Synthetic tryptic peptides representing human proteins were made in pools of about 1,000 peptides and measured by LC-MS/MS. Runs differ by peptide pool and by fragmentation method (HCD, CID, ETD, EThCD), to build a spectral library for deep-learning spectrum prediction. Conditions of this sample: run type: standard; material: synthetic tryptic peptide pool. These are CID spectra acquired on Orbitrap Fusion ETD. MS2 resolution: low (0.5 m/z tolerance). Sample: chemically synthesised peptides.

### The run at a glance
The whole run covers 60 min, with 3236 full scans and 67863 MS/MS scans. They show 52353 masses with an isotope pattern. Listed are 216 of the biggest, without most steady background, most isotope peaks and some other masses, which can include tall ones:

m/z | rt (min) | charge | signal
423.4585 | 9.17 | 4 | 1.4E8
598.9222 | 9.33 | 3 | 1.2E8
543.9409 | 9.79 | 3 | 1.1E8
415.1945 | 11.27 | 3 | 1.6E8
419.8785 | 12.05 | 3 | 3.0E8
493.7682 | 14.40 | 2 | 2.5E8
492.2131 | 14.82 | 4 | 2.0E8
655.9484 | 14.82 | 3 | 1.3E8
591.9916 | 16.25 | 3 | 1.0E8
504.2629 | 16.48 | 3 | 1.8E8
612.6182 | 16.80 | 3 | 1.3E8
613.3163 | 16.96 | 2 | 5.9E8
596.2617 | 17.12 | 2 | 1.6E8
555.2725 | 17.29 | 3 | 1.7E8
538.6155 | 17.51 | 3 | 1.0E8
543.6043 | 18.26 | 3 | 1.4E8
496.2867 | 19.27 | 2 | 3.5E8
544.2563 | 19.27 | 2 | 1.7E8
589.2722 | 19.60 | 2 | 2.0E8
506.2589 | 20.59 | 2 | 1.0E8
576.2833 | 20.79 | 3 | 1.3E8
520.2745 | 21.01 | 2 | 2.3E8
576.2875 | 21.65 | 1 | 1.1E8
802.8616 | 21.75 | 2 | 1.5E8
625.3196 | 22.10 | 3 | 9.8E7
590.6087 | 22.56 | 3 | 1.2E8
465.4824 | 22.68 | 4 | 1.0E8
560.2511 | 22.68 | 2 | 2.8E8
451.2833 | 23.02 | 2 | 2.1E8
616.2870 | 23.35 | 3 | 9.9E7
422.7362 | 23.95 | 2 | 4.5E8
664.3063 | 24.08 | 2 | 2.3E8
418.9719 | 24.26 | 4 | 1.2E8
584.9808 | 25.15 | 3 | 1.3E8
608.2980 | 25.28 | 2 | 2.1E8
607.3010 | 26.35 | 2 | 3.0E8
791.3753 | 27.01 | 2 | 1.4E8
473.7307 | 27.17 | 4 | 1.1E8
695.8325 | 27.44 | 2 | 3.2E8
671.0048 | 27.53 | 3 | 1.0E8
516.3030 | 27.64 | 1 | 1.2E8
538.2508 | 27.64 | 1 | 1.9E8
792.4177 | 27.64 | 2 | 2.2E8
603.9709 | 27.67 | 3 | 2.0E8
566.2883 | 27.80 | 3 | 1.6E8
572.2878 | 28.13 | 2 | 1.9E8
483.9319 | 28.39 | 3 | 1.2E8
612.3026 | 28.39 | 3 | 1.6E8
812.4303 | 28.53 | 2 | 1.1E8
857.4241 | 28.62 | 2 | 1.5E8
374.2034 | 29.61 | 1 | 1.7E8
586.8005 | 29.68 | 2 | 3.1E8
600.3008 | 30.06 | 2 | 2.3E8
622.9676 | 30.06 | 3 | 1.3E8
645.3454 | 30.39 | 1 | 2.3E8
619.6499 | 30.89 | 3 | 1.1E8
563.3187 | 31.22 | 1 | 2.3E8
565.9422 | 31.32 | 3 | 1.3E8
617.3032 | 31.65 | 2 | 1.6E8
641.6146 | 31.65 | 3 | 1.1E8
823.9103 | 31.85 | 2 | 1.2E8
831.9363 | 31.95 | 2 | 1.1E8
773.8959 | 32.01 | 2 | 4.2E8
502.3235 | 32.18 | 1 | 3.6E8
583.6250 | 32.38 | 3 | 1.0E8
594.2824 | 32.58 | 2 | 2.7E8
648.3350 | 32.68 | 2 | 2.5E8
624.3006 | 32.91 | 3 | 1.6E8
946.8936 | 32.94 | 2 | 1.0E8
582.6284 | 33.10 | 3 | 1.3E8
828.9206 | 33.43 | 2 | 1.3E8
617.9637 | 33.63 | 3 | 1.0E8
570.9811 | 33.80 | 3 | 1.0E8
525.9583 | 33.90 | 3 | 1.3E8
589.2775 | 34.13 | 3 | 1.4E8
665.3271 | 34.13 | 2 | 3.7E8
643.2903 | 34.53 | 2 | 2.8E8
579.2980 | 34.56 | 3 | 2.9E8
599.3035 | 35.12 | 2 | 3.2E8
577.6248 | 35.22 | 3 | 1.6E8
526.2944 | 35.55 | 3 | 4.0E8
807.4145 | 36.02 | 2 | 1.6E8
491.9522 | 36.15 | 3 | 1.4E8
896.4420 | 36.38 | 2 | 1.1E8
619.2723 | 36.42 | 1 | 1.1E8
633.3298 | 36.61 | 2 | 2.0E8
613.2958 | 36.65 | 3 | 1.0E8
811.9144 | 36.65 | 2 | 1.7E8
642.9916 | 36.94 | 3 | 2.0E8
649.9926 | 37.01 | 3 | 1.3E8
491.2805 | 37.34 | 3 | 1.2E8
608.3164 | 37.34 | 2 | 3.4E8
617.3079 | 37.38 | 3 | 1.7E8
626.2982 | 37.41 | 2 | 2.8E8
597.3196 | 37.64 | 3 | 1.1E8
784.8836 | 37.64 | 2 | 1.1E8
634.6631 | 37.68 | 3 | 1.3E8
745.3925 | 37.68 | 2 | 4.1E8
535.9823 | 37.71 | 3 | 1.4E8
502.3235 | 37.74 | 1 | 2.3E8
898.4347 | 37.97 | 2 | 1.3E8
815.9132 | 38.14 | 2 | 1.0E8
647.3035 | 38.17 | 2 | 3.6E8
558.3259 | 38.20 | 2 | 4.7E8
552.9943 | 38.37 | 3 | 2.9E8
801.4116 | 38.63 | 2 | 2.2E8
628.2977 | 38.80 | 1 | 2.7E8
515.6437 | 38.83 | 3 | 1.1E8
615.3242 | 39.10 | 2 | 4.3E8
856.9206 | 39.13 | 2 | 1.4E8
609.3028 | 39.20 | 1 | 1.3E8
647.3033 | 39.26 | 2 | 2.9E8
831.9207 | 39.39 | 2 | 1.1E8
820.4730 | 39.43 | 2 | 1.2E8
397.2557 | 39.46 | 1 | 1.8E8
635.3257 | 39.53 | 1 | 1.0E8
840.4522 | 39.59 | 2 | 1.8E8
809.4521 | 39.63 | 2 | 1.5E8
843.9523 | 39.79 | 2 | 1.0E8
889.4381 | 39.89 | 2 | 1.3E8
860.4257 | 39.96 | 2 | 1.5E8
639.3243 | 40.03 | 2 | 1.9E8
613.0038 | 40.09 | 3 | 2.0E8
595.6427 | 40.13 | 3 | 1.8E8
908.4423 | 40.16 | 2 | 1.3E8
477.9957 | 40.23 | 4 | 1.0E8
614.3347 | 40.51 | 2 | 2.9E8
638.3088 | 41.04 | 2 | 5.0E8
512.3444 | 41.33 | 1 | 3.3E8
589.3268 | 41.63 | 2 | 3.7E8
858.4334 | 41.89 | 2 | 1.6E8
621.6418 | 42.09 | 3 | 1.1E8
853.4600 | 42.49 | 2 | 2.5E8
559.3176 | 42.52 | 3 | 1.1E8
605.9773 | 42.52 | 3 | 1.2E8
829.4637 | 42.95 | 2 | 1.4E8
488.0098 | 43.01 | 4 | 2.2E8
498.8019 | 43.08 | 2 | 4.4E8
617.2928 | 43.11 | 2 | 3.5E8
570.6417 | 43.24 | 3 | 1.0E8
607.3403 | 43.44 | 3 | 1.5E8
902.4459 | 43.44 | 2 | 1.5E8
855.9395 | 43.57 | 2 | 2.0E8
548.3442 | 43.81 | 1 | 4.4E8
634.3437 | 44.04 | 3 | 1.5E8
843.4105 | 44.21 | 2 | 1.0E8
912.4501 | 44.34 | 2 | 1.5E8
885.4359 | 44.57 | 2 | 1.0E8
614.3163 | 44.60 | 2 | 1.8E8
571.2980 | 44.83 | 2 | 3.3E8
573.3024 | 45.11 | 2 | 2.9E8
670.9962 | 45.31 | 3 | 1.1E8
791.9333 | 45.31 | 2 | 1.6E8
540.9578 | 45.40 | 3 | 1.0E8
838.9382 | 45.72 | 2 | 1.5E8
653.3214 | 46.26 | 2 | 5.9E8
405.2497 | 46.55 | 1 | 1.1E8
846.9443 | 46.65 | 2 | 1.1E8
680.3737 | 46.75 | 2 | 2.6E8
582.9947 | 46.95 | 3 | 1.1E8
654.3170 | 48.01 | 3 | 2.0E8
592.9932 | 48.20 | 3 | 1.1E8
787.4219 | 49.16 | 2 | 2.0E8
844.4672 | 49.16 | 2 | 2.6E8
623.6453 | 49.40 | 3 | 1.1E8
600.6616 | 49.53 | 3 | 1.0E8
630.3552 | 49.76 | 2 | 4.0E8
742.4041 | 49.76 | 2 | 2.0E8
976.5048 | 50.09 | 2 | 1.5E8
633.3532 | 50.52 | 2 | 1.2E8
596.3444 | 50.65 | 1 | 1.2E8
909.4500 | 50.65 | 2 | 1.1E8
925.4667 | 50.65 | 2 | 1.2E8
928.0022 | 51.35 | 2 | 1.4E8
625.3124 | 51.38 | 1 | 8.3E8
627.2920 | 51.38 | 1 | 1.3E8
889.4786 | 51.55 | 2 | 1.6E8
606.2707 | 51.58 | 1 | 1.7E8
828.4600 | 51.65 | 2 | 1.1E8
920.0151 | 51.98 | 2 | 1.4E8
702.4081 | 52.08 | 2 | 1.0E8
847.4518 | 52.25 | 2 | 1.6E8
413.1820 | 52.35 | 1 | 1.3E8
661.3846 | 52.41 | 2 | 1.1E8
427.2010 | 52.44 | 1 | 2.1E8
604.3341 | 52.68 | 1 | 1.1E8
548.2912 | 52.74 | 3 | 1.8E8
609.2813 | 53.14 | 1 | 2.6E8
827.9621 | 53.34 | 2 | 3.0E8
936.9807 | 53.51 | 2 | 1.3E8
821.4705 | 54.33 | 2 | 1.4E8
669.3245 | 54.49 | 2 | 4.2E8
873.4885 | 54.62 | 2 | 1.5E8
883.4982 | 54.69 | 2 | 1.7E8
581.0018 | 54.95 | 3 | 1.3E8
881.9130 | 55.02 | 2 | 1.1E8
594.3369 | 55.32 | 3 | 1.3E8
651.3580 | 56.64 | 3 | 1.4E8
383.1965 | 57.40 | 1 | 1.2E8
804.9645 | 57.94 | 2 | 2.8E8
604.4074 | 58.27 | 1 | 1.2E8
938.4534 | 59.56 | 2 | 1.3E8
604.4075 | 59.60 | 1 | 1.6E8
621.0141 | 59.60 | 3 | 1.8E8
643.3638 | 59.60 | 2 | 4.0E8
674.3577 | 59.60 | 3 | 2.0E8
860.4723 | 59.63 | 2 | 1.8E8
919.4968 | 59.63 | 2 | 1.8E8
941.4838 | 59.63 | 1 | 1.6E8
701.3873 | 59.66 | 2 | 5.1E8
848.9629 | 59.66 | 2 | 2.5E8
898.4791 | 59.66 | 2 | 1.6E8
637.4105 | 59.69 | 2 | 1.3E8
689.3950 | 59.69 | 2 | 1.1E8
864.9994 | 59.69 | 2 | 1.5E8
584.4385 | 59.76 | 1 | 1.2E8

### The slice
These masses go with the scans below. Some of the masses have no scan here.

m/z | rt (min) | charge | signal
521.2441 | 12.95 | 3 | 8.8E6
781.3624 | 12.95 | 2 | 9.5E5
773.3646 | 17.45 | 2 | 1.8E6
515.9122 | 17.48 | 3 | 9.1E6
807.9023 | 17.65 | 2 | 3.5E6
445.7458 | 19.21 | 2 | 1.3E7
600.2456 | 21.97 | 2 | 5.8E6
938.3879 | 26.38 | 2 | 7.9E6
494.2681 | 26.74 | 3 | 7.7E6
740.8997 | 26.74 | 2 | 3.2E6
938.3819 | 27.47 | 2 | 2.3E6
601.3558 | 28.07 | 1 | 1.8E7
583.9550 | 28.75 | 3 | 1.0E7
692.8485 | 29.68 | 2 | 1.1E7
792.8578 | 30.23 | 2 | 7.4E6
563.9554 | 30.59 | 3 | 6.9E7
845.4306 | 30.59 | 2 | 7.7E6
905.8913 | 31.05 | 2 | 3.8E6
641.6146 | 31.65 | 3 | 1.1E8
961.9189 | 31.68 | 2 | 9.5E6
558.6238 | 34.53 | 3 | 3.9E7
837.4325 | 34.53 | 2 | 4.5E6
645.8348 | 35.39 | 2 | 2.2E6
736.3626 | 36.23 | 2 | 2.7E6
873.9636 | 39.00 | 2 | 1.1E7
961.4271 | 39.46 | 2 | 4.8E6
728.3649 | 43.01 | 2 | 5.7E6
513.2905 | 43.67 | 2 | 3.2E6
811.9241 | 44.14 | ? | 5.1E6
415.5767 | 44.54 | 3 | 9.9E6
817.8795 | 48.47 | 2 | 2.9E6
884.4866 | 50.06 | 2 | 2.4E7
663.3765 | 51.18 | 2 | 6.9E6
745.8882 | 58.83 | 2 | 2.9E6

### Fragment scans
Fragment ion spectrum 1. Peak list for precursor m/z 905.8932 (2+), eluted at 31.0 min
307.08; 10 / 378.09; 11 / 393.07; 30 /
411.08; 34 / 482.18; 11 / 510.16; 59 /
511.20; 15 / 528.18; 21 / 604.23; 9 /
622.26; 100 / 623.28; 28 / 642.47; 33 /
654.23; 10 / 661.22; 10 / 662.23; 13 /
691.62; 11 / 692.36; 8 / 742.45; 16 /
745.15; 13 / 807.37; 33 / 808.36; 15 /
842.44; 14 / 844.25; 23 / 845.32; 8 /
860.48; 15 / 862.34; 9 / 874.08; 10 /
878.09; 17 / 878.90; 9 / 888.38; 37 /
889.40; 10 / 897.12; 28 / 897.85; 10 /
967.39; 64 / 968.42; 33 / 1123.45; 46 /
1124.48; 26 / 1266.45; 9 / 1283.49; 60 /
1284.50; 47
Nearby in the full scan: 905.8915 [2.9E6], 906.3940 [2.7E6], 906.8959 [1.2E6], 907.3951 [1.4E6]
Rank 1: C(+39.99)PSTVC(+57.02)GVC(+57.02)GKPFAC(+57.02)K (prob. 0.70); other (prob. 0.30)
Fragment annotation:
307.08: y2
378.09: y3
411.08: b4-H2O
510.16: b5-H2O
511.20: b5-H2O isotope
528.18: b5
604.23: y5-H2O
622.26: y5
623.28: y5 isotope
642.47: y11^2+
742.45: y13^2+
745.15: b7
807.37: y7
808.36: y7 isotope
844.25: b8
845.32: b8 isotope
897.12: prec-H2O^2+
897.85: prec-NH3^2+
967.39: y8
968.42: y8 isotope
1123.45: y10
1124.48: y10 isotope
1266.45: y11-NH3
1283.49: y11
1284.50: y11 isotope

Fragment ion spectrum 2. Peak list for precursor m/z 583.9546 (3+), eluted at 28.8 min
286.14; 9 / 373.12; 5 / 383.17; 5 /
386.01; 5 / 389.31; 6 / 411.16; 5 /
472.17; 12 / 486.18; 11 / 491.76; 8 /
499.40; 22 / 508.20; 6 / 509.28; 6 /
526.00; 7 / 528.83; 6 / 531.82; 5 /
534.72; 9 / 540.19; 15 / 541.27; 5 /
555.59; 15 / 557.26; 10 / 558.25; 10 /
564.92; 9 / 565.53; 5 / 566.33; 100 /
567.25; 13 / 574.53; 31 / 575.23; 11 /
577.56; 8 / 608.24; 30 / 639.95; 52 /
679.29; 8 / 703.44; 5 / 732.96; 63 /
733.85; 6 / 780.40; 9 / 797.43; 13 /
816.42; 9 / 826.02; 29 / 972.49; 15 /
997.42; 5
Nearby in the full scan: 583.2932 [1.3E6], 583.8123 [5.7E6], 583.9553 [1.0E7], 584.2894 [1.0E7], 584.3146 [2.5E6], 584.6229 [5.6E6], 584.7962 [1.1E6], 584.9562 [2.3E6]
Rank 1: VGEWLPAGC(+57.02)TAPQHAR (prob. 0.99)
Fragment annotation:
286.14: b3
383.17: y3
389.31: y11^3+
472.17: b4
486.18: b9^2+
499.40: y9^2+
534.72: y10^2+
557.26: a5
608.24: y5
639.95: y12^2+
679.29: y6
732.96: y13^2+
780.40: y7
797.43: y14^2+
826.02: y15^2+
997.42: y9

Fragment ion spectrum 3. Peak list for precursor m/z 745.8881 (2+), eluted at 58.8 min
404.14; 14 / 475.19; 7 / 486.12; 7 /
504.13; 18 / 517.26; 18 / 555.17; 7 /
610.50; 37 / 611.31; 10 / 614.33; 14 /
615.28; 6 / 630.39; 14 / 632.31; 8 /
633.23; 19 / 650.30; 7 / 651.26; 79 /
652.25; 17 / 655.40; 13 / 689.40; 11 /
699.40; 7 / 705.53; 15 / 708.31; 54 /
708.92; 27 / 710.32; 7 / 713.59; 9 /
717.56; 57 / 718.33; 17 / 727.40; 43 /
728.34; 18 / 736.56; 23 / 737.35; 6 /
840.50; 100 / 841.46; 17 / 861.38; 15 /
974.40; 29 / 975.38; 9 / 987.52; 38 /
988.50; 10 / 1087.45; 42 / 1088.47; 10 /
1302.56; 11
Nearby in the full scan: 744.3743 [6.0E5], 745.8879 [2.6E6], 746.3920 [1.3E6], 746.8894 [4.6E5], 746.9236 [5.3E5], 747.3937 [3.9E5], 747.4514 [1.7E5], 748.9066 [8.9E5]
Rank 1: AGGC(+57.02)SAFPLLLSQLG (prob. 0.90)
Fragment annotation:
404.14: y4
486.12: b6-H2O
504.13: b6
517.26: y5
630.39: y6
633.23: b7-H2O
651.26: b7
652.25: b7 isotope
840.50: y8
841.46: y8 isotope
861.38: b9
974.40: b10
975.38: b10 isotope
987.52: y9
988.50: y9 isotope
1087.45: b11
1088.47: b11 isotope
1302.56: b13

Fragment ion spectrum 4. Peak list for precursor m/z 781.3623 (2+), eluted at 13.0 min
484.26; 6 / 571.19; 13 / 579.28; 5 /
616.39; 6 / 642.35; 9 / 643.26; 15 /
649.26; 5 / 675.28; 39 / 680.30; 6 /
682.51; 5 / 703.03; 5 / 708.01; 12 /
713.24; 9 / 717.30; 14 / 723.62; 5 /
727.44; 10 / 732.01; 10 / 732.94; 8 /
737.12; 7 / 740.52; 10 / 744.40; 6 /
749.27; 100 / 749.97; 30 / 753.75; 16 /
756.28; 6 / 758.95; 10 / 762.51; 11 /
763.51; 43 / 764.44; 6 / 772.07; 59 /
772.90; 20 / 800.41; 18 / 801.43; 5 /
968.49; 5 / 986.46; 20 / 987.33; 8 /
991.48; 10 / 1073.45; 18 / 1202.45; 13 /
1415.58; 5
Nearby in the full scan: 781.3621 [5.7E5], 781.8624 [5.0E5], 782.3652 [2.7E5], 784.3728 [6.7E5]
Rank 1: VIM(+15.99)ESGESAASHEAK (prob. 0.99)
Fragment annotation:
484.26: y4
571.19: y5
642.35: y6
675.28: y13^2+
713.24: y7
732.01: y14^2+
744.40: b7-H2O
772.07: prec-H2O^2+
800.41: y8
801.43: y8 isotope
968.49: y10-H2O
986.46: y10
987.33: y10 isotope
991.48: b10
1073.45: y11
1202.45: y12
1415.58: b14

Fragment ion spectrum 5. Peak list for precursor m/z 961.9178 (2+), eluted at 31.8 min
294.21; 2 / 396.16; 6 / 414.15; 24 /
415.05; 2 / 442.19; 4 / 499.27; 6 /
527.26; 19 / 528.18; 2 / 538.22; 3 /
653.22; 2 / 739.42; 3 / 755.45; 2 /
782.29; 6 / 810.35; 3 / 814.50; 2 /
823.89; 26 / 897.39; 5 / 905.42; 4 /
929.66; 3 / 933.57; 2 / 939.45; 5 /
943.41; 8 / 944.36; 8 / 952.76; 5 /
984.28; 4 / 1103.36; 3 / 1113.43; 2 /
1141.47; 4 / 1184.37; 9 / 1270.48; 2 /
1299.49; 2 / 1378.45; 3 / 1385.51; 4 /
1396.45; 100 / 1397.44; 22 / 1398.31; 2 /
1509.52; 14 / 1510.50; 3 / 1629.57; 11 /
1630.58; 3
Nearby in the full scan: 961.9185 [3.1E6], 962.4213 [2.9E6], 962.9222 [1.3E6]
Rank 1: IYHLPDAESDEDEDFK (prob. 0.99)
Fragment annotation:
294.21: y2
396.16: b3-H2O
414.15: b3
415.05: b3 isotope
499.27: a4
527.26: b4
528.18: b4 isotope
538.22: y4
653.22: y5
739.42: b6
755.45: y13^2+
782.29: y6
810.35: b7
823.89: y14^2+
897.39: y7
905.42: y15^2+
939.45: b8
984.28: y8
1141.47: b10
1184.37: y10
1270.48: b11
1299.49: y11
1378.45: y12-H2O
1385.51: b12
1396.45: y12
1397.44: y12 isotope
1509.52: y13
1510.50: y13 isotope
1629.57: b14
1630.58: b14 isotope

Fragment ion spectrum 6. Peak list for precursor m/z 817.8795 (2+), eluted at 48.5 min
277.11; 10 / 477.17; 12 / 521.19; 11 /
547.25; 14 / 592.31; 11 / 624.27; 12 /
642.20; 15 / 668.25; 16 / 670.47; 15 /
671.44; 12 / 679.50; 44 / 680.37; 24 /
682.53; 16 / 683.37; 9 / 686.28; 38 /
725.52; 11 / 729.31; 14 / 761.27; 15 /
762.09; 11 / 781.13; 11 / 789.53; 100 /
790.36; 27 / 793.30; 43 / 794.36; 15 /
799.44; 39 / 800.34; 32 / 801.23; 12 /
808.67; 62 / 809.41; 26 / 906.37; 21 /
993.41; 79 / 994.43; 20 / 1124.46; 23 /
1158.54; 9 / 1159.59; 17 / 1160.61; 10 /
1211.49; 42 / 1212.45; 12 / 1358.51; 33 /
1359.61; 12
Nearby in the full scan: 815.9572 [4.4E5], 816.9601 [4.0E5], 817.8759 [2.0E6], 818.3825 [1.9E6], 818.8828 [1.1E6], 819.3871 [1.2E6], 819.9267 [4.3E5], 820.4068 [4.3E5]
Rank 1: YLFSMSLNSWDGSK (prob. 0.98)
Fragment annotation:
277.11: b2
592.31: y5
624.27: b5-H2O
642.20: b5
679.50: y12^2+ or y6
729.31: b6
793.30: y7
794.36: y7 isotope
808.67: prec-H2O^2+
906.37: y8
993.41: y9
994.43: y9 isotope
1124.46: y10
1211.49: y11
1358.51: y12
1359.61: y12 isotope

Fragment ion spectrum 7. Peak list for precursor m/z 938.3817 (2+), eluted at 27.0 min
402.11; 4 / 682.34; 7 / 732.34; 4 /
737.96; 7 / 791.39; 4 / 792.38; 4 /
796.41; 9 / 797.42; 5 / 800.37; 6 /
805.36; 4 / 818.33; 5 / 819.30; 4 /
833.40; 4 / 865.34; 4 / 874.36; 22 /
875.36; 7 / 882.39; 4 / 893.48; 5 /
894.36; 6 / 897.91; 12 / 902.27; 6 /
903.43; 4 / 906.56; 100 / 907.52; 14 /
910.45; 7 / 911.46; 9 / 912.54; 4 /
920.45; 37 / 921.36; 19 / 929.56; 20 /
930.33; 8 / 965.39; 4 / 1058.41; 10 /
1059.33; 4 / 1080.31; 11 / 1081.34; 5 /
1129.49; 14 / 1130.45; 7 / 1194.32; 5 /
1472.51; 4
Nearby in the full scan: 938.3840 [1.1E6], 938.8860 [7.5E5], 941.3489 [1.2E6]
Rank 1: C(+39.99)EEC(+57.02)GKAFNDSSTLM(+15.99)K (prob. 0.70); other (prob. 0.30)
Fragment annotation:
402.11: b3
682.34: y6
737.96: y13^2+
800.37: b7-H2O
818.33: b7
893.48: y8-H2O
894.36: y8-NH3
911.46: y8
912.54: y8 isotope
929.56: prec-H2O^2+
965.39: b8
1058.41: y9
1059.33: y9 isotope
1129.49: y10
1130.45: y10 isotope
1194.32: b10

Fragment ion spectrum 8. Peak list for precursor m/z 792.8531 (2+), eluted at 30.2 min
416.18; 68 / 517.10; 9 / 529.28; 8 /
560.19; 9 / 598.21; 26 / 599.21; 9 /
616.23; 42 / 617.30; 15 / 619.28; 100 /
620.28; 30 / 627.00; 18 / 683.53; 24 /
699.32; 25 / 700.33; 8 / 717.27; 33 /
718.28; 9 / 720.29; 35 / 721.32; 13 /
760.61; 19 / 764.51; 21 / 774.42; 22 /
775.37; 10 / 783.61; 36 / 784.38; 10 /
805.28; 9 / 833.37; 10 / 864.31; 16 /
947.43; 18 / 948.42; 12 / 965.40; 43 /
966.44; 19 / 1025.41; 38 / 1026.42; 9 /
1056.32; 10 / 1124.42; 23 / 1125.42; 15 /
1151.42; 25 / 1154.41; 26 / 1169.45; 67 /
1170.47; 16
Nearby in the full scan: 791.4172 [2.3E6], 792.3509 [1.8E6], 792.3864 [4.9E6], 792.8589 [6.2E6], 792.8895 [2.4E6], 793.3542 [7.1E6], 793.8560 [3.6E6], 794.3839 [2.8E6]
Rank 1: TTDIEGYM(+15.99)ELPDGK (prob. 0.90)
Fragment annotation:
416.18: y4
529.28: y5
560.19: b5
783.61: prec-H2O^2+
805.28: y7
1025.41: y9
1026.42: y9 isotope
1056.32: b9
1151.42: b10-H2O
1154.41: y10
1169.45: b10
1170.47: b10 isotope

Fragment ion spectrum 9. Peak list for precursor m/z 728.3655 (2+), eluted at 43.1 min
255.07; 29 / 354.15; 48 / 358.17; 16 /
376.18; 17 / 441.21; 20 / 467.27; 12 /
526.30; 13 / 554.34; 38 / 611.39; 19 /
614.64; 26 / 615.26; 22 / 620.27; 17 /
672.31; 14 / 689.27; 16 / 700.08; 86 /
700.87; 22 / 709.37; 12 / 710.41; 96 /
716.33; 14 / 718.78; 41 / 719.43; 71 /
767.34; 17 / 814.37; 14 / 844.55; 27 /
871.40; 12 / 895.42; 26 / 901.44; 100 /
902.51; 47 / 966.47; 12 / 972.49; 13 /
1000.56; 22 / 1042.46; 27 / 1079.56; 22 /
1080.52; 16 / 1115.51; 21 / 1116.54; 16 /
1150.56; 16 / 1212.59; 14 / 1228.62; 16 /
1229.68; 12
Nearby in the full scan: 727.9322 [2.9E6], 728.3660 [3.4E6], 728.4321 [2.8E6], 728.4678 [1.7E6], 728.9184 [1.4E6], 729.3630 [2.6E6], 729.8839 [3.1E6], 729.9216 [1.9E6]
Rank 1: DGQIFGAFSSSAIR (prob. 0.75); other (prob. 0.25)
Fragment annotation:
620.27: y6
672.31: b7-NH3
689.27: b7
719.43: prec-H2O^2+
767.34: y7
895.42: y9
1042.46: y10
1150.56: b12-H2O

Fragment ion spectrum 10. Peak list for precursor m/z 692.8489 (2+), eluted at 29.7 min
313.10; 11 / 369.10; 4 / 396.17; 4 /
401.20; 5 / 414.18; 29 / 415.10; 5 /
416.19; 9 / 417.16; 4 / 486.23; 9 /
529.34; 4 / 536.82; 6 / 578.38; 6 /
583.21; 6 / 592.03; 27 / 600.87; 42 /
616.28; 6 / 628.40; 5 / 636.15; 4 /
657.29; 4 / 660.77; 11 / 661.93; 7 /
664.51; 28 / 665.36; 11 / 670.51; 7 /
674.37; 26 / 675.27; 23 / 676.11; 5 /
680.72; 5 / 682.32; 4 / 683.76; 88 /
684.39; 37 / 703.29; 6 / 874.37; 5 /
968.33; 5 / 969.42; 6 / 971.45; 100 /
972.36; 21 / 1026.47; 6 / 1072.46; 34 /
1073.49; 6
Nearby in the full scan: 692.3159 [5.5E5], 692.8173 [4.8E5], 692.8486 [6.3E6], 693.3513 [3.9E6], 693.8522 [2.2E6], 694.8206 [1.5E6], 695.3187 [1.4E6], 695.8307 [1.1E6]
Rank 1: AIQTPGNSSLM(+15.99)LH (prob. 0.99)
Fragment annotation:
313.10: b3
396.17: b4-H2O
414.18: b4
415.10: b4 isotope
416.19: y3
486.23: y9^2+
529.34: y4
536.82: y10^2+
592.03: y11-H2O^2+
600.87: y11^2+
616.28: y5
657.29: y12^2+
682.32: b7
683.76: prec-H2O^2+
703.29: y6
874.37: y8
969.42: b10
971.45: y9
972.36: y9 isotope
1072.46: y10
1073.49: y10 isotope

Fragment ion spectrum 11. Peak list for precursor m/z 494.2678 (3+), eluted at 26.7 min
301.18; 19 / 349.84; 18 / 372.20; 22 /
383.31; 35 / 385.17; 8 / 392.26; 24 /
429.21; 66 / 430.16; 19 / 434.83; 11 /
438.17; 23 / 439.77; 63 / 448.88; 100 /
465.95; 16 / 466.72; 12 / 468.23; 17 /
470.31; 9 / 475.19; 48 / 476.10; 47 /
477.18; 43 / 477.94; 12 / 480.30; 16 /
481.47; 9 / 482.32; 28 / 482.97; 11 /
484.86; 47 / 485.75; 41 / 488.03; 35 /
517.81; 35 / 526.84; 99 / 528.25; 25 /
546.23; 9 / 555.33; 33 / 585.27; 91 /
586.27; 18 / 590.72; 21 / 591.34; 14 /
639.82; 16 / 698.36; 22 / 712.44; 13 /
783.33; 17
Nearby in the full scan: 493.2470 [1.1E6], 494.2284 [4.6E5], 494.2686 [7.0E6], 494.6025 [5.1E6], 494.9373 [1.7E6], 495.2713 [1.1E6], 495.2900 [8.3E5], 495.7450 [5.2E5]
Rank 1: HTFPQTAIGVGAPGK (prob. 0.99)
Fragment annotation:
301.18: y3
349.84: y8^2+
372.20: y4
383.31: b7-H2O^2+
385.17: y9^2+
392.26: b7^2+
429.21: y5
430.16: y5 isotope
448.88: b8^2+
468.23: b9-H2O^2+
526.84: b10^2+
528.25: y6
546.23: b11-H2O^2+
555.33: b11^2+
585.27: y7
586.27: y7 isotope
590.72: b12^2+
639.82: b13^2+
698.36: y8
712.44: b6
783.33: b7

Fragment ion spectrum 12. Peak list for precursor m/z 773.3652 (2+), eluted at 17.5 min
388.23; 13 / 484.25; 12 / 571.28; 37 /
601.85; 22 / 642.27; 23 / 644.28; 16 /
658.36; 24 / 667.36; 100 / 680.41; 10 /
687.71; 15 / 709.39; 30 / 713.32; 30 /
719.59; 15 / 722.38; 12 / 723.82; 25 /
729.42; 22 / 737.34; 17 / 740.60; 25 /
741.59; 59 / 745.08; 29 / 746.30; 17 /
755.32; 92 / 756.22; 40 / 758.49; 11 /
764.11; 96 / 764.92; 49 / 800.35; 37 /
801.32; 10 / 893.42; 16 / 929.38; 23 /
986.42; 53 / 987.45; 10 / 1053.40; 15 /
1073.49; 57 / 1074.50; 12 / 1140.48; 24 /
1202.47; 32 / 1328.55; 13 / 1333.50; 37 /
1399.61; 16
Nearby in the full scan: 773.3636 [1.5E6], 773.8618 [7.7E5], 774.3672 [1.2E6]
Relative to scan 4, the neutral mass is about 15.99 Da lighter. Recurring here: scan 4's y4, y5, y6, y7, y8, y10, y11 and y12. Shifted by that mass, divided by the ion's charge: that scan's b14 to 1399.61, y13^2+ to 667.36, y14^2+ to 723.82.
Rank 1: VIMESGESAASHEAK (prob. 0.99)
Fragment annotation:
484.25: y4
571.28: y5
601.85: y12^2+
642.27: y6
658.36: y13-H2O^2+
667.36: y13^2+
713.32: y7
723.82: y14^2+
746.30: b7
764.11: prec-H2O^2+
800.35: y8
801.32: y8 isotope
929.38: y9
986.42: y10
987.45: y10 isotope
1073.49: y11
1074.50: y11 isotope
1202.47: y12
1328.55: b13
1333.50: y13
1399.61: b14

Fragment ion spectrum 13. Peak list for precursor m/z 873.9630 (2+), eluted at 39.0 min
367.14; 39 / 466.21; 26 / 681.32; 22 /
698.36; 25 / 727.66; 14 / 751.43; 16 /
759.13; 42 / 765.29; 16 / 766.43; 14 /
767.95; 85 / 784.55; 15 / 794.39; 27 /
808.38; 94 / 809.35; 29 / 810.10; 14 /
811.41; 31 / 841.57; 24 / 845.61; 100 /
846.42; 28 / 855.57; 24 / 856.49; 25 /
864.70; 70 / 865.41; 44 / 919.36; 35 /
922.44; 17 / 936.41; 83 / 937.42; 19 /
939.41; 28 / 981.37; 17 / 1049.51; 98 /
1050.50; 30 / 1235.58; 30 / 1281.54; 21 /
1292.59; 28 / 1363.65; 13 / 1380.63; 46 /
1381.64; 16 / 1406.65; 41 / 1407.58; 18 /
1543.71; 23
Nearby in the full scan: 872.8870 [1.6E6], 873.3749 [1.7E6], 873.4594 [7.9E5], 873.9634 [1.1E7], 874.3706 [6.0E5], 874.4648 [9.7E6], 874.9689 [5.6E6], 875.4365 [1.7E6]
Rank 1: IVQNGWIQGGDIVYGK (prob. 0.99)
Fragment annotation:
367.14: y3
466.21: y4
681.32: b6-NH3
698.36: b6
751.43: y7
767.95: y14^2+
794.39: b7-NH3
808.38: y8
809.35: y8 isotope
811.41: b7
864.70: prec-H2O^2+
919.36: y9-NH3
922.44: b8-NH3
936.41: y9
937.42: y9 isotope
939.41: b8
1049.51: y10
1050.50: y10 isotope
1235.58: y11
1281.54: b12
1292.59: y12
1363.65: b13-NH3
1380.63: b13
1381.64: b13 isotope
1406.65: y13
1407.58: y13 isotope
1543.71: b14

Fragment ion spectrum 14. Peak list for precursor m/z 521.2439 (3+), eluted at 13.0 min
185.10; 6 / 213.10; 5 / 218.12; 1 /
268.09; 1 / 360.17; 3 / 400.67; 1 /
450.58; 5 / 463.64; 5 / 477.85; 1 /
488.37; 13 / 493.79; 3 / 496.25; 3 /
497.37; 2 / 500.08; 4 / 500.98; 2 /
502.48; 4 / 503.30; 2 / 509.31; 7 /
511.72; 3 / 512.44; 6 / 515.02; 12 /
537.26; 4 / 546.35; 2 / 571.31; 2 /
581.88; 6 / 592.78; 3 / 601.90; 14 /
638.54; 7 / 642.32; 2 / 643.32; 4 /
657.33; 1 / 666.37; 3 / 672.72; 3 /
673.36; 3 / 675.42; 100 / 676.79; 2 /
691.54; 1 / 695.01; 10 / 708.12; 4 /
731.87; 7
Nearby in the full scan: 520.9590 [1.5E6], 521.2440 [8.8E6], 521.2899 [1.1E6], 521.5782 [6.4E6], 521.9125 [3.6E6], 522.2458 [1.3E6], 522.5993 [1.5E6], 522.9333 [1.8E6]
Compared with scan 12, the neutral mass is about 15.99 Da heavier. The peaks in common include that scan's y12^2+. Moved by the same mass, divided by the ion's charge: scan 12's y13^2+ to 675.42, y14^2+ to 731.87.
Rank 1: VIM(+15.99)ESGESAASHEAK (prob. 0.99)
Fragment annotation:
185.10: a2
213.10: b2
360.17: b3
488.37: y14^3+
493.79: y10^2+
496.25: b10^2+
537.26: y11^2+
601.90: y12^2+
672.72: b13^2+
675.42: y13^2+
731.87: y14^2+

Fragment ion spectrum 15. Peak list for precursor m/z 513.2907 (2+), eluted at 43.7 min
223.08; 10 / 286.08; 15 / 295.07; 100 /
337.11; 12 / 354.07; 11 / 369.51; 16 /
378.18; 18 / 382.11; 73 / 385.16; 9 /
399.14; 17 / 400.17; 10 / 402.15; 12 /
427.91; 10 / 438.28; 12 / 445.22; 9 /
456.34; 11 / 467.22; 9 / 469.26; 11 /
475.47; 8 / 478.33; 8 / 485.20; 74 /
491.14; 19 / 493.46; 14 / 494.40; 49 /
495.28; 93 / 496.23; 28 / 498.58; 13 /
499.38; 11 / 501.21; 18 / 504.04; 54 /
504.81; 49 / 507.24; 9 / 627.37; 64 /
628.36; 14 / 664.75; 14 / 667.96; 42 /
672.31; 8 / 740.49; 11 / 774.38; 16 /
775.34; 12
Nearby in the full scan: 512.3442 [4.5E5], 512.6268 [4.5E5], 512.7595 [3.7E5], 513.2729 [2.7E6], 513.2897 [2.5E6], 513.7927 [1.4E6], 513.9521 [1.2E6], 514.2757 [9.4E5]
Rank 1: NGNIPKPASK (prob. 0.99)
Fragment annotation:
286.08: b3
382.11: b4-NH3
385.16: y4-NH3
399.14: b4
402.15: y4
427.91: y8^2+
456.34: y9^2+
504.04: prec-H2O^2+
627.37: y6
628.36: y6 isotope
740.49: y7
774.38: b8-H2O

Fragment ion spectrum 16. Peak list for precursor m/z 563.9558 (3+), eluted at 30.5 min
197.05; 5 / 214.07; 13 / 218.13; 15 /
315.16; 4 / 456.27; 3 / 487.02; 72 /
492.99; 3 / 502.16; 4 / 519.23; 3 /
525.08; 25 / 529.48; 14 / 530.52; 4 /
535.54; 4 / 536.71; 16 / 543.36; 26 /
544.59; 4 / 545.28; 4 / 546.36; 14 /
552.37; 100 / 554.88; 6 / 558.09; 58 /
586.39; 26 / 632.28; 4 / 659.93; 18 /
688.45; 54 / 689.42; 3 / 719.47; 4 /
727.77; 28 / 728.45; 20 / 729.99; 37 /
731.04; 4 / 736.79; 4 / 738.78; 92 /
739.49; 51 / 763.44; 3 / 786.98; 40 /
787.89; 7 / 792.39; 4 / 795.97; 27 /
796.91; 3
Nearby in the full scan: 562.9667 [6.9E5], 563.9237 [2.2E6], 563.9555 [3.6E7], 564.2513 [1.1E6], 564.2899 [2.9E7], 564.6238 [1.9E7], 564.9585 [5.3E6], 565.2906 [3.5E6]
Rank 1: VNTGFLM(+15.99)SSYKVEAK (prob. 0.99)
Fragment annotation:
197.05: b2-NH3
214.07: b2
218.13: y2
315.16: b3
456.27: y8^2+
502.16: b5-NH3
519.23: b5
525.08: y14-H2O^3+
558.09: prec-H2O^3+
586.39: y10^2+
632.28: b6
659.93: y11^2+
688.45: y12^2+
719.47: y6-H2O
727.77: b13-H2O^2+
736.79: b13^2+
738.78: y13^2+
763.44: b14-H2O^2+
795.97: y14^2+

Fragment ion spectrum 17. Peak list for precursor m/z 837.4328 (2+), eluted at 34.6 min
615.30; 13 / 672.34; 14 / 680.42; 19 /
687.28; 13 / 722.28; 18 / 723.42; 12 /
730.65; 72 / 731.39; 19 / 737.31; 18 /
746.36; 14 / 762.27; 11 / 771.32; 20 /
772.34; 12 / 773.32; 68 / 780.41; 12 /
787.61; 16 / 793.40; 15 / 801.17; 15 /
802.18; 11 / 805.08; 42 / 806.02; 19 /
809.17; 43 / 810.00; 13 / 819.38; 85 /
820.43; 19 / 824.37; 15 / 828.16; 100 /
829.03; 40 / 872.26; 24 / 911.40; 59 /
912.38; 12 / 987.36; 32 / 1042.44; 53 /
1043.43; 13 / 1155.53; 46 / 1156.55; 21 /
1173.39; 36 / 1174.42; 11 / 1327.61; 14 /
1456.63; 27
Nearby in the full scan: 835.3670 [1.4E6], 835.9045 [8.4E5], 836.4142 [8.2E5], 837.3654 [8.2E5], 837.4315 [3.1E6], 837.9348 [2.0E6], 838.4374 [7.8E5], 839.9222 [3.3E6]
Rank 1: VNTGFLMSSYKVEAK (prob. 0.99)
Fragment annotation:
615.30: b6-NH3
680.42: y12^2+
730.65: y13^2+
737.31: y6
746.36: b7-NH3
824.37: y7
828.16: prec-H2O^2+
911.40: y8
912.38: y8 isotope
1042.44: y9
1043.43: y9 isotope
1155.53: y10
1156.55: y10 isotope
1327.61: b12
1456.63: b13

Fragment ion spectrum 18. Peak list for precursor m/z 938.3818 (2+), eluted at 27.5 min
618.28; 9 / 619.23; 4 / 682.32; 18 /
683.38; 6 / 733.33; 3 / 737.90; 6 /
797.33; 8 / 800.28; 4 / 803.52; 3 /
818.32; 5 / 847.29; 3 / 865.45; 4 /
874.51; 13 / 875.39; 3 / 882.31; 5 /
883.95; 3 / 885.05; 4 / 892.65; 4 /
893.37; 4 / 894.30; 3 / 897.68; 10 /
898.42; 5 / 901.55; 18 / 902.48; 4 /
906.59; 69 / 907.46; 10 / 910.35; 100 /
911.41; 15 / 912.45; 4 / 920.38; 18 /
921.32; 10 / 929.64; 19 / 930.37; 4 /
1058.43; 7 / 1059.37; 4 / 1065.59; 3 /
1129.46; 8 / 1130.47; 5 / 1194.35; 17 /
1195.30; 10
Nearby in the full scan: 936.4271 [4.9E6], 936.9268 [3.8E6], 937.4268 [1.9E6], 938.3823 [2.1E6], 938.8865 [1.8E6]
Rank 1: C(+39.99)EEC(+57.02)GKAFNDSSTLM(+15.99)K (prob. 0.70); other (prob. 0.30)
Fragment annotation:
682.32: y6
683.38: y6 isotope
737.90: y13^2+
797.33: y7
800.28: b7-H2O
818.32: b7
893.37: y8-H2O
911.41: y8
912.45: y8 isotope
929.64: prec-H2O^2+
1058.43: y9
1059.37: y9 isotope
1129.46: y10
1130.47: y10 isotope
1194.35: b10
1195.30: b10 isotope

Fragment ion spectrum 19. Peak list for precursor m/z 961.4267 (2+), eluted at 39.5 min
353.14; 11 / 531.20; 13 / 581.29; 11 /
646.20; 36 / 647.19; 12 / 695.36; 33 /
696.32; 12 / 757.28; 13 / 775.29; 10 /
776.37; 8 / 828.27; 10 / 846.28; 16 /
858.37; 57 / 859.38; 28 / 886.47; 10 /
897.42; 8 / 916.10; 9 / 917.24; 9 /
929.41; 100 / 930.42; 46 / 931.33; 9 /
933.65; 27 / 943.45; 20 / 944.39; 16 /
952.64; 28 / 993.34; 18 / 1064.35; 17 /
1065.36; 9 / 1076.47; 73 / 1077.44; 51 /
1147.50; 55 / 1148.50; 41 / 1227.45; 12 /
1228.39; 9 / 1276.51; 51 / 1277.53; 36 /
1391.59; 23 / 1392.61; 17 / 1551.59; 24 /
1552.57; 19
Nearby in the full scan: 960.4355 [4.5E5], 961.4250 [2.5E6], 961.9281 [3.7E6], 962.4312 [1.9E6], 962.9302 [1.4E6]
Rank 1: C(+39.99)KVC(+57.02)DEAFAYNSYLAK (prob. 0.70); other (prob. 0.30)
Fragment annotation:
353.14: b3-H2O
531.20: b4
581.29: y5
646.20: b5
647.19: b5 isotope
695.36: y6
696.32: y6 isotope
757.28: b6-H2O
775.29: b6
828.27: b7-H2O
846.28: b7
858.37: y7
859.38: y7 isotope
929.41: y8
930.42: y8 isotope
952.64: prec-H2O^2+
993.34: b8
1064.35: b9
1065.36: b9 isotope
1076.47: y9
1077.44: y9 isotope
1147.50: y10
1148.50: y10 isotope
1227.45: b10
1228.39: b10 isotope
1276.51: y11
1277.53: y11 isotope
1391.59: y12
1392.61: y12 isotope
1551.59: y13
1552.57: y13 isotope

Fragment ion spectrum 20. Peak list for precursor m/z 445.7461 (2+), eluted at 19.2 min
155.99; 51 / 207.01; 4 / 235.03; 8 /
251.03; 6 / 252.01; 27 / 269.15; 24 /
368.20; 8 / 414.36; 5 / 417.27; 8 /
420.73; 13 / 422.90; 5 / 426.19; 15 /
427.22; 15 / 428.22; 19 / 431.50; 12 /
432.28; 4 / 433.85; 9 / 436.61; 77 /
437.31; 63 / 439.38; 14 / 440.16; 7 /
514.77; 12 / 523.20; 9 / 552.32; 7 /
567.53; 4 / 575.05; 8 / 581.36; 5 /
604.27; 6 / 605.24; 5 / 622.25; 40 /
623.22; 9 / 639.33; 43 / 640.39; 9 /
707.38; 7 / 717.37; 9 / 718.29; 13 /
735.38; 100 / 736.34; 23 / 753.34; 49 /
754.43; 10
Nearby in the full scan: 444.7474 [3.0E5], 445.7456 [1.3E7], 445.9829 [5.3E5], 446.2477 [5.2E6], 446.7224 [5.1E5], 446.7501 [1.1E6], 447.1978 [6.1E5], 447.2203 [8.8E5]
Rank 1: HNSALVIH (prob. 0.98)
Fragment annotation:
155.99: y1
235.03: b2-NH3
251.03: y2-H2O
252.01: b2
269.15: y2
368.20: y3
436.61: prec-H2O^2+
523.20: b5
552.32: y5
604.27: b6-H2O
622.25: b6
623.22: b6 isotope
639.33: y6
640.39: y6 isotope
707.38: a7
717.37: b7-H2O
718.29: b7-NH3
735.38: b7
753.34: y7
754.43: y7 isotope

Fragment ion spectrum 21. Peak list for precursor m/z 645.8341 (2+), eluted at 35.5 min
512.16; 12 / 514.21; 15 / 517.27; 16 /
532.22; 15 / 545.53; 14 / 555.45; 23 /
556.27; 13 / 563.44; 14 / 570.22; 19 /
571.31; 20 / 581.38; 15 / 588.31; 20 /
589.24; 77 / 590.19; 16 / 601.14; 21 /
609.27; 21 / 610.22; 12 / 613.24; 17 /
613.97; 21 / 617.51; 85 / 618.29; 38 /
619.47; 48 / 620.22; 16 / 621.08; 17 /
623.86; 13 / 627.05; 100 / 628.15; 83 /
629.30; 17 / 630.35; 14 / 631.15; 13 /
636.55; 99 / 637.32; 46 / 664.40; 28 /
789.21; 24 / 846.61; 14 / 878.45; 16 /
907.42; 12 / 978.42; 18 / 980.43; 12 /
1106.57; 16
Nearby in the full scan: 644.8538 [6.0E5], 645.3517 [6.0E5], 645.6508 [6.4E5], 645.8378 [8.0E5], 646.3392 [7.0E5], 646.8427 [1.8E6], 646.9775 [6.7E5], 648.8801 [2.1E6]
Rank 1: PSQAQDFSILGK (prob. 0.85); other (prob. 0.15)
Fragment annotation:
512.16: b5
517.27: y5
609.27: b6-H2O
627.05: b6
636.55: prec-H2O^2+
664.40: y6
907.42: y8
978.42: y9
1106.57: y10

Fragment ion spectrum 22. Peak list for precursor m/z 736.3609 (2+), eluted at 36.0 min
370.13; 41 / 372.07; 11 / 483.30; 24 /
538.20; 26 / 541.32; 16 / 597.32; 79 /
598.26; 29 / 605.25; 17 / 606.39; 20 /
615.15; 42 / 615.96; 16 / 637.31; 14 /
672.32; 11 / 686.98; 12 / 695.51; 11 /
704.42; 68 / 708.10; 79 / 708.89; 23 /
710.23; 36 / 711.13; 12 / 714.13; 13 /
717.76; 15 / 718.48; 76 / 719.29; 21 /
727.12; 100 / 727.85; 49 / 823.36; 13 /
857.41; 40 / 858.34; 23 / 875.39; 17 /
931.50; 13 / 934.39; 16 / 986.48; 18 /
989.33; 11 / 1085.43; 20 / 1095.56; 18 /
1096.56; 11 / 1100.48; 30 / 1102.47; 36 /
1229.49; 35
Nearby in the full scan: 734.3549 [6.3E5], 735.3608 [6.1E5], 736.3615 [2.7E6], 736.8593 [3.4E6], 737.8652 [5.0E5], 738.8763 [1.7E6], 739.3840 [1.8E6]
Rank 1: LEENEM(+15.99)INLTLH (prob. 0.99)
Fragment annotation:
370.13: y3
372.07: b3
483.30: y4
597.32: y5
606.39: y10-H2O^2+
615.15: b5
615.96: b5 isotope
710.23: y6
711.13: y6 isotope
727.12: prec-H2O^2+
857.41: y7
875.39: b7
986.48: y8
989.33: b8
1085.43: b9-NH3
1100.48: y9
1102.47: b9
1229.49: y10

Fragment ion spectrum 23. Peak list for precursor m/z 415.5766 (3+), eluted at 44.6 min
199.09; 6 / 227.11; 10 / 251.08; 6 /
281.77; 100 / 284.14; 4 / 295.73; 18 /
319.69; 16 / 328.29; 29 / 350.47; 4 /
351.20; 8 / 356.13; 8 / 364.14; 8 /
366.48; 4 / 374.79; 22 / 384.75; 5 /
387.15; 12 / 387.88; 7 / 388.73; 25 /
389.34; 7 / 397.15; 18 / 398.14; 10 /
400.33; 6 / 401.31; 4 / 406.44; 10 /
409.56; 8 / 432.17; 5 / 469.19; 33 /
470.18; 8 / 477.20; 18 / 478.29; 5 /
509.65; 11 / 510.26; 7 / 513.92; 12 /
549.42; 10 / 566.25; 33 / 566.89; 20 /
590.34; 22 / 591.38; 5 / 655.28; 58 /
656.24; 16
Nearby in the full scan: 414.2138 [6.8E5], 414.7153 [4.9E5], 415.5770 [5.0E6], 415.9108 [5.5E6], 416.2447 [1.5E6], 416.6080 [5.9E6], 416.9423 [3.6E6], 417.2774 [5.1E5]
Rank 1: LLHLIWIHAE (prob. 0.99)
Fragment annotation:
199.09: a2
227.11: b2
295.73: b5^2+
328.29: y5^2+
356.13: y3
364.14: b3
384.75: y6^2+
388.73: b6^2+
432.17: y7-H2O^2+
469.19: y4
470.18: y4 isotope
477.20: b4
478.29: b4 isotope
509.65: y8^2+
513.92: b8^2+
549.42: b9^2+
566.25: y9^2+
590.34: b5
591.38: b5 isotope
655.28: y5
656.24: y5 isotope

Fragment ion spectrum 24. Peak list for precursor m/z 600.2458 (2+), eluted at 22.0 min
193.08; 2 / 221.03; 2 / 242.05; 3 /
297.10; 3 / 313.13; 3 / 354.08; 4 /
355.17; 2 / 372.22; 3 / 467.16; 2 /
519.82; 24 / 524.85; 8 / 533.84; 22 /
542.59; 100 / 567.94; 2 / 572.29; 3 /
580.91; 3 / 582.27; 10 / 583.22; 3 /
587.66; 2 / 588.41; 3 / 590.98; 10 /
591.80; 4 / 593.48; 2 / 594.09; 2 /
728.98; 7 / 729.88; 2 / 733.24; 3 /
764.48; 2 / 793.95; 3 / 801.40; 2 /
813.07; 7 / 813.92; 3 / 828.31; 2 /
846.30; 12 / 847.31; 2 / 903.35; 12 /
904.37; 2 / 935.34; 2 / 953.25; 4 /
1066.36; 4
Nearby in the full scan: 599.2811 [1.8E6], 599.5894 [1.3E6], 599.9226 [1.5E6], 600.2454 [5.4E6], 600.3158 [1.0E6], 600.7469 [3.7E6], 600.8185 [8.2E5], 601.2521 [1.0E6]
Rank 1: YTSHEDIGYD (prob. 0.99)
Fragment annotation:
297.10: y2
354.08: y3
467.16: y4
524.85: b9-H2O^2+
533.84: b9^2+
582.27: y5
583.22: y5 isotope
590.98: prec-H2O^2+
733.24: b6
828.31: b7-H2O
846.30: b7
847.31: b7 isotope
903.35: b8
904.37: b8 isotope
935.34: y8
1066.36: b9

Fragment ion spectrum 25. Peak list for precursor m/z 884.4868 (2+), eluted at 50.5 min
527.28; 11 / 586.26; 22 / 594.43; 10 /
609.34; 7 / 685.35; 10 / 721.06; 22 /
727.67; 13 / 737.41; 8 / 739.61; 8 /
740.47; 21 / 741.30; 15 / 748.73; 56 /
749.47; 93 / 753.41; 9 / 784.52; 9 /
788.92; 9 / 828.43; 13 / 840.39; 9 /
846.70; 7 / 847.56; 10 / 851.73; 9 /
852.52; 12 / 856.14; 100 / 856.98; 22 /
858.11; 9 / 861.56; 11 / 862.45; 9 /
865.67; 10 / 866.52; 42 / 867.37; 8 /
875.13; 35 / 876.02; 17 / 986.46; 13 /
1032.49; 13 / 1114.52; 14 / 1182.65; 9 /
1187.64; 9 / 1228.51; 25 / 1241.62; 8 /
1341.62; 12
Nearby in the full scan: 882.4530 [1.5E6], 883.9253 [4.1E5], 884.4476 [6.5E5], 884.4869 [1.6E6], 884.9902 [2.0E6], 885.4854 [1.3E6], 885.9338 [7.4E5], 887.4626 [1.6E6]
Rank 1: EAILLNQTSLVTYFR (prob. 0.99)
Fragment annotation:
586.26: y4
685.35: y5
784.52: y13^2+
875.13: prec-H2O^2+
986.46: y8
1114.52: y9
1182.65: b11
1228.51: y10
1341.62: y11

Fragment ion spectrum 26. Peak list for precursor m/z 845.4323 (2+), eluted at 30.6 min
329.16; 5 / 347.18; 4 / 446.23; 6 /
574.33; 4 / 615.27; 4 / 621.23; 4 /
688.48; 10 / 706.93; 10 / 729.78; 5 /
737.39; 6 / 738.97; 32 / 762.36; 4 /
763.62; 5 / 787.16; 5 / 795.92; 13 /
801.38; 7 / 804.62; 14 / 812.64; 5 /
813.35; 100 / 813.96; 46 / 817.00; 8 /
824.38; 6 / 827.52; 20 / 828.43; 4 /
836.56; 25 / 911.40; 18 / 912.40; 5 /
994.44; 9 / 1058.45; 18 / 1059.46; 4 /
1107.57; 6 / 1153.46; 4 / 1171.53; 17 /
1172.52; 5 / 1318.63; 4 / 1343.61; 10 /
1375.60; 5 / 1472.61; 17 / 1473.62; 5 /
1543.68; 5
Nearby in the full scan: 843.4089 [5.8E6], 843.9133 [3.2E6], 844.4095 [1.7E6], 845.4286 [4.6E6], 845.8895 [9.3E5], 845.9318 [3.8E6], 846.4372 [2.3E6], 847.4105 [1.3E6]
Same neutral mass as scan 16, in a different charge state and at about the same time. Shared peaks include scan 16's y12^2+, y13^2+ and y14^2+.
Rank 1: VNTGFLM(+15.99)SSYKVEAK (prob. 0.99)
Fragment annotation:
329.16: y3-H2O
347.18: y3
446.23: y4
574.33: y5
615.27: b6-NH3
688.48: y12^2+
729.78: y13-H2O^2+
737.39: y6
738.97: y13^2+
762.36: b7-NH3
795.92: y14^2+
824.38: y7
836.56: prec-H2O^2+
911.40: y8
912.40: y8 isotope
1058.45: y9
1059.46: y9 isotope
1153.46: y10-H2O
1171.53: y10
1172.52: y10 isotope
1318.63: y11
1343.61: b12
1375.60: y12
1472.61: b13
1473.62: b13 isotope
1543.68: b14

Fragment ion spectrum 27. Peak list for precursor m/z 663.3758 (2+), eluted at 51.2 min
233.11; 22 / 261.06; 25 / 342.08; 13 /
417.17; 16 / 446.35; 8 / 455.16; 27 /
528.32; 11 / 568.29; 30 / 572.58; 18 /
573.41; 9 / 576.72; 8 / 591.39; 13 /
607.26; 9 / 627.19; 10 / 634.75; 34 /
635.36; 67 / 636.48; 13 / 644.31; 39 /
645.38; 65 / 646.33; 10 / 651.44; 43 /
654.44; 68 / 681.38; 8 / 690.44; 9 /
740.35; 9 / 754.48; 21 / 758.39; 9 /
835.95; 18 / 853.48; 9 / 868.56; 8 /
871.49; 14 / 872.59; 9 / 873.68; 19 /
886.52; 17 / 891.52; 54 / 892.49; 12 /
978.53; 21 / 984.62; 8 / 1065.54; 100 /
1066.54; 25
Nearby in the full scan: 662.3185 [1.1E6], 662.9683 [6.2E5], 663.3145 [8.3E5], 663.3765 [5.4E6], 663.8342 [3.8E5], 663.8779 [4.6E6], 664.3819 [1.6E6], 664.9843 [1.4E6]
Rank 1: FLSSPLLILHGE (prob. 0.99)
Fragment annotation:
233.11: a2
261.06: b2
342.08: y3
417.17: b4-H2O
446.35: y8^2+
455.16: y4
568.29: y5
645.38: b6
646.33: b6 isotope
654.44: prec-H2O^2+
681.38: y6
740.35: b7-H2O
758.39: b7
853.48: b8-H2O
871.49: b8
872.59: b8 isotope
891.52: y8
892.49: y8 isotope
978.53: y9
984.62: b9
1065.54: y10
1066.54: y10 isotope

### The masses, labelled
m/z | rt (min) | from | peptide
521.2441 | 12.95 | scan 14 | VIM(+15.99)ESGESAASHEAK
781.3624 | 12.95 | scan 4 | VIM(+15.99)ESGESAASHEAK
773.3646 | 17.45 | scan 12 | VIMESGESAASHEAK
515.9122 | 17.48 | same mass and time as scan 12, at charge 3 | VIMESGESAASHEAK
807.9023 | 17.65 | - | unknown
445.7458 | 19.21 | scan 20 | HNSALVIH
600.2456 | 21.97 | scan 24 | YTSHEDIGYD
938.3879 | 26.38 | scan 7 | C(+39.99)EEC(+57.02)GKAFNDSSTLM(+15.99)K (uncertain)
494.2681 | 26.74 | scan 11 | HTFPQTAIGVGAPGK
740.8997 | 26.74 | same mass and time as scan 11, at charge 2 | HTFPQTAIGVGAPGK
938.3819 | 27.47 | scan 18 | C(+39.99)EEC(+57.02)GKAFNDSSTLM(+15.99)K (uncertain)
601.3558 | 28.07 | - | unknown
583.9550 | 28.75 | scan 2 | VGEWLPAGC(+57.02)TAPQHAR
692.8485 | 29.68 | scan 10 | AIQTPGNSSLM(+15.99)LH
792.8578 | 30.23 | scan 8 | TTDIEGYM(+15.99)ELPDGK
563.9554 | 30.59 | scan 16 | VNTGFLM(+15.99)SSYKVEAK
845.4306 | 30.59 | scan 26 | VNTGFLM(+15.99)SSYKVEAK
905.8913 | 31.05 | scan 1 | C(+39.99)PSTVC(+57.02)GVC(+57.02)GKPFAC(+57.02)K (uncertain)
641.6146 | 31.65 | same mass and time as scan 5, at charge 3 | IYHLPDAESDEDEDFK
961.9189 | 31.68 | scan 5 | IYHLPDAESDEDEDFK
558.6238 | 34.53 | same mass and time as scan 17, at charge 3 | VNTGFLMSSYKVEAK
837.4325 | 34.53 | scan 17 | VNTGFLMSSYKVEAK
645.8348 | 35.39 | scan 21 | PSQAQDFSILGK
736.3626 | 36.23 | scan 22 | LEENEM(+15.99)INLTLH
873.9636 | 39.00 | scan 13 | IVQNGWIQGGDIVYGK
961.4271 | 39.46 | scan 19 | C(+39.99)KVC(+57.02)DEAFAYNSYLAK (uncertain)
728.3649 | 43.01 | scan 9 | DGQIFGAFSSSAIR (uncertain)
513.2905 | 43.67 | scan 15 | NGNIPKPASK
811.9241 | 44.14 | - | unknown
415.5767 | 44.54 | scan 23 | LLHLIWIHAE
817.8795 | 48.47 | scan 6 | YLFSMSLNSWDGSK
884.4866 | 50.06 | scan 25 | EAILLNQTSLVTYFR
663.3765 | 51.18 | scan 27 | FLSSPLLILHGE
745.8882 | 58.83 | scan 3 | AGGC(+57.02)SAFPLLLSQLG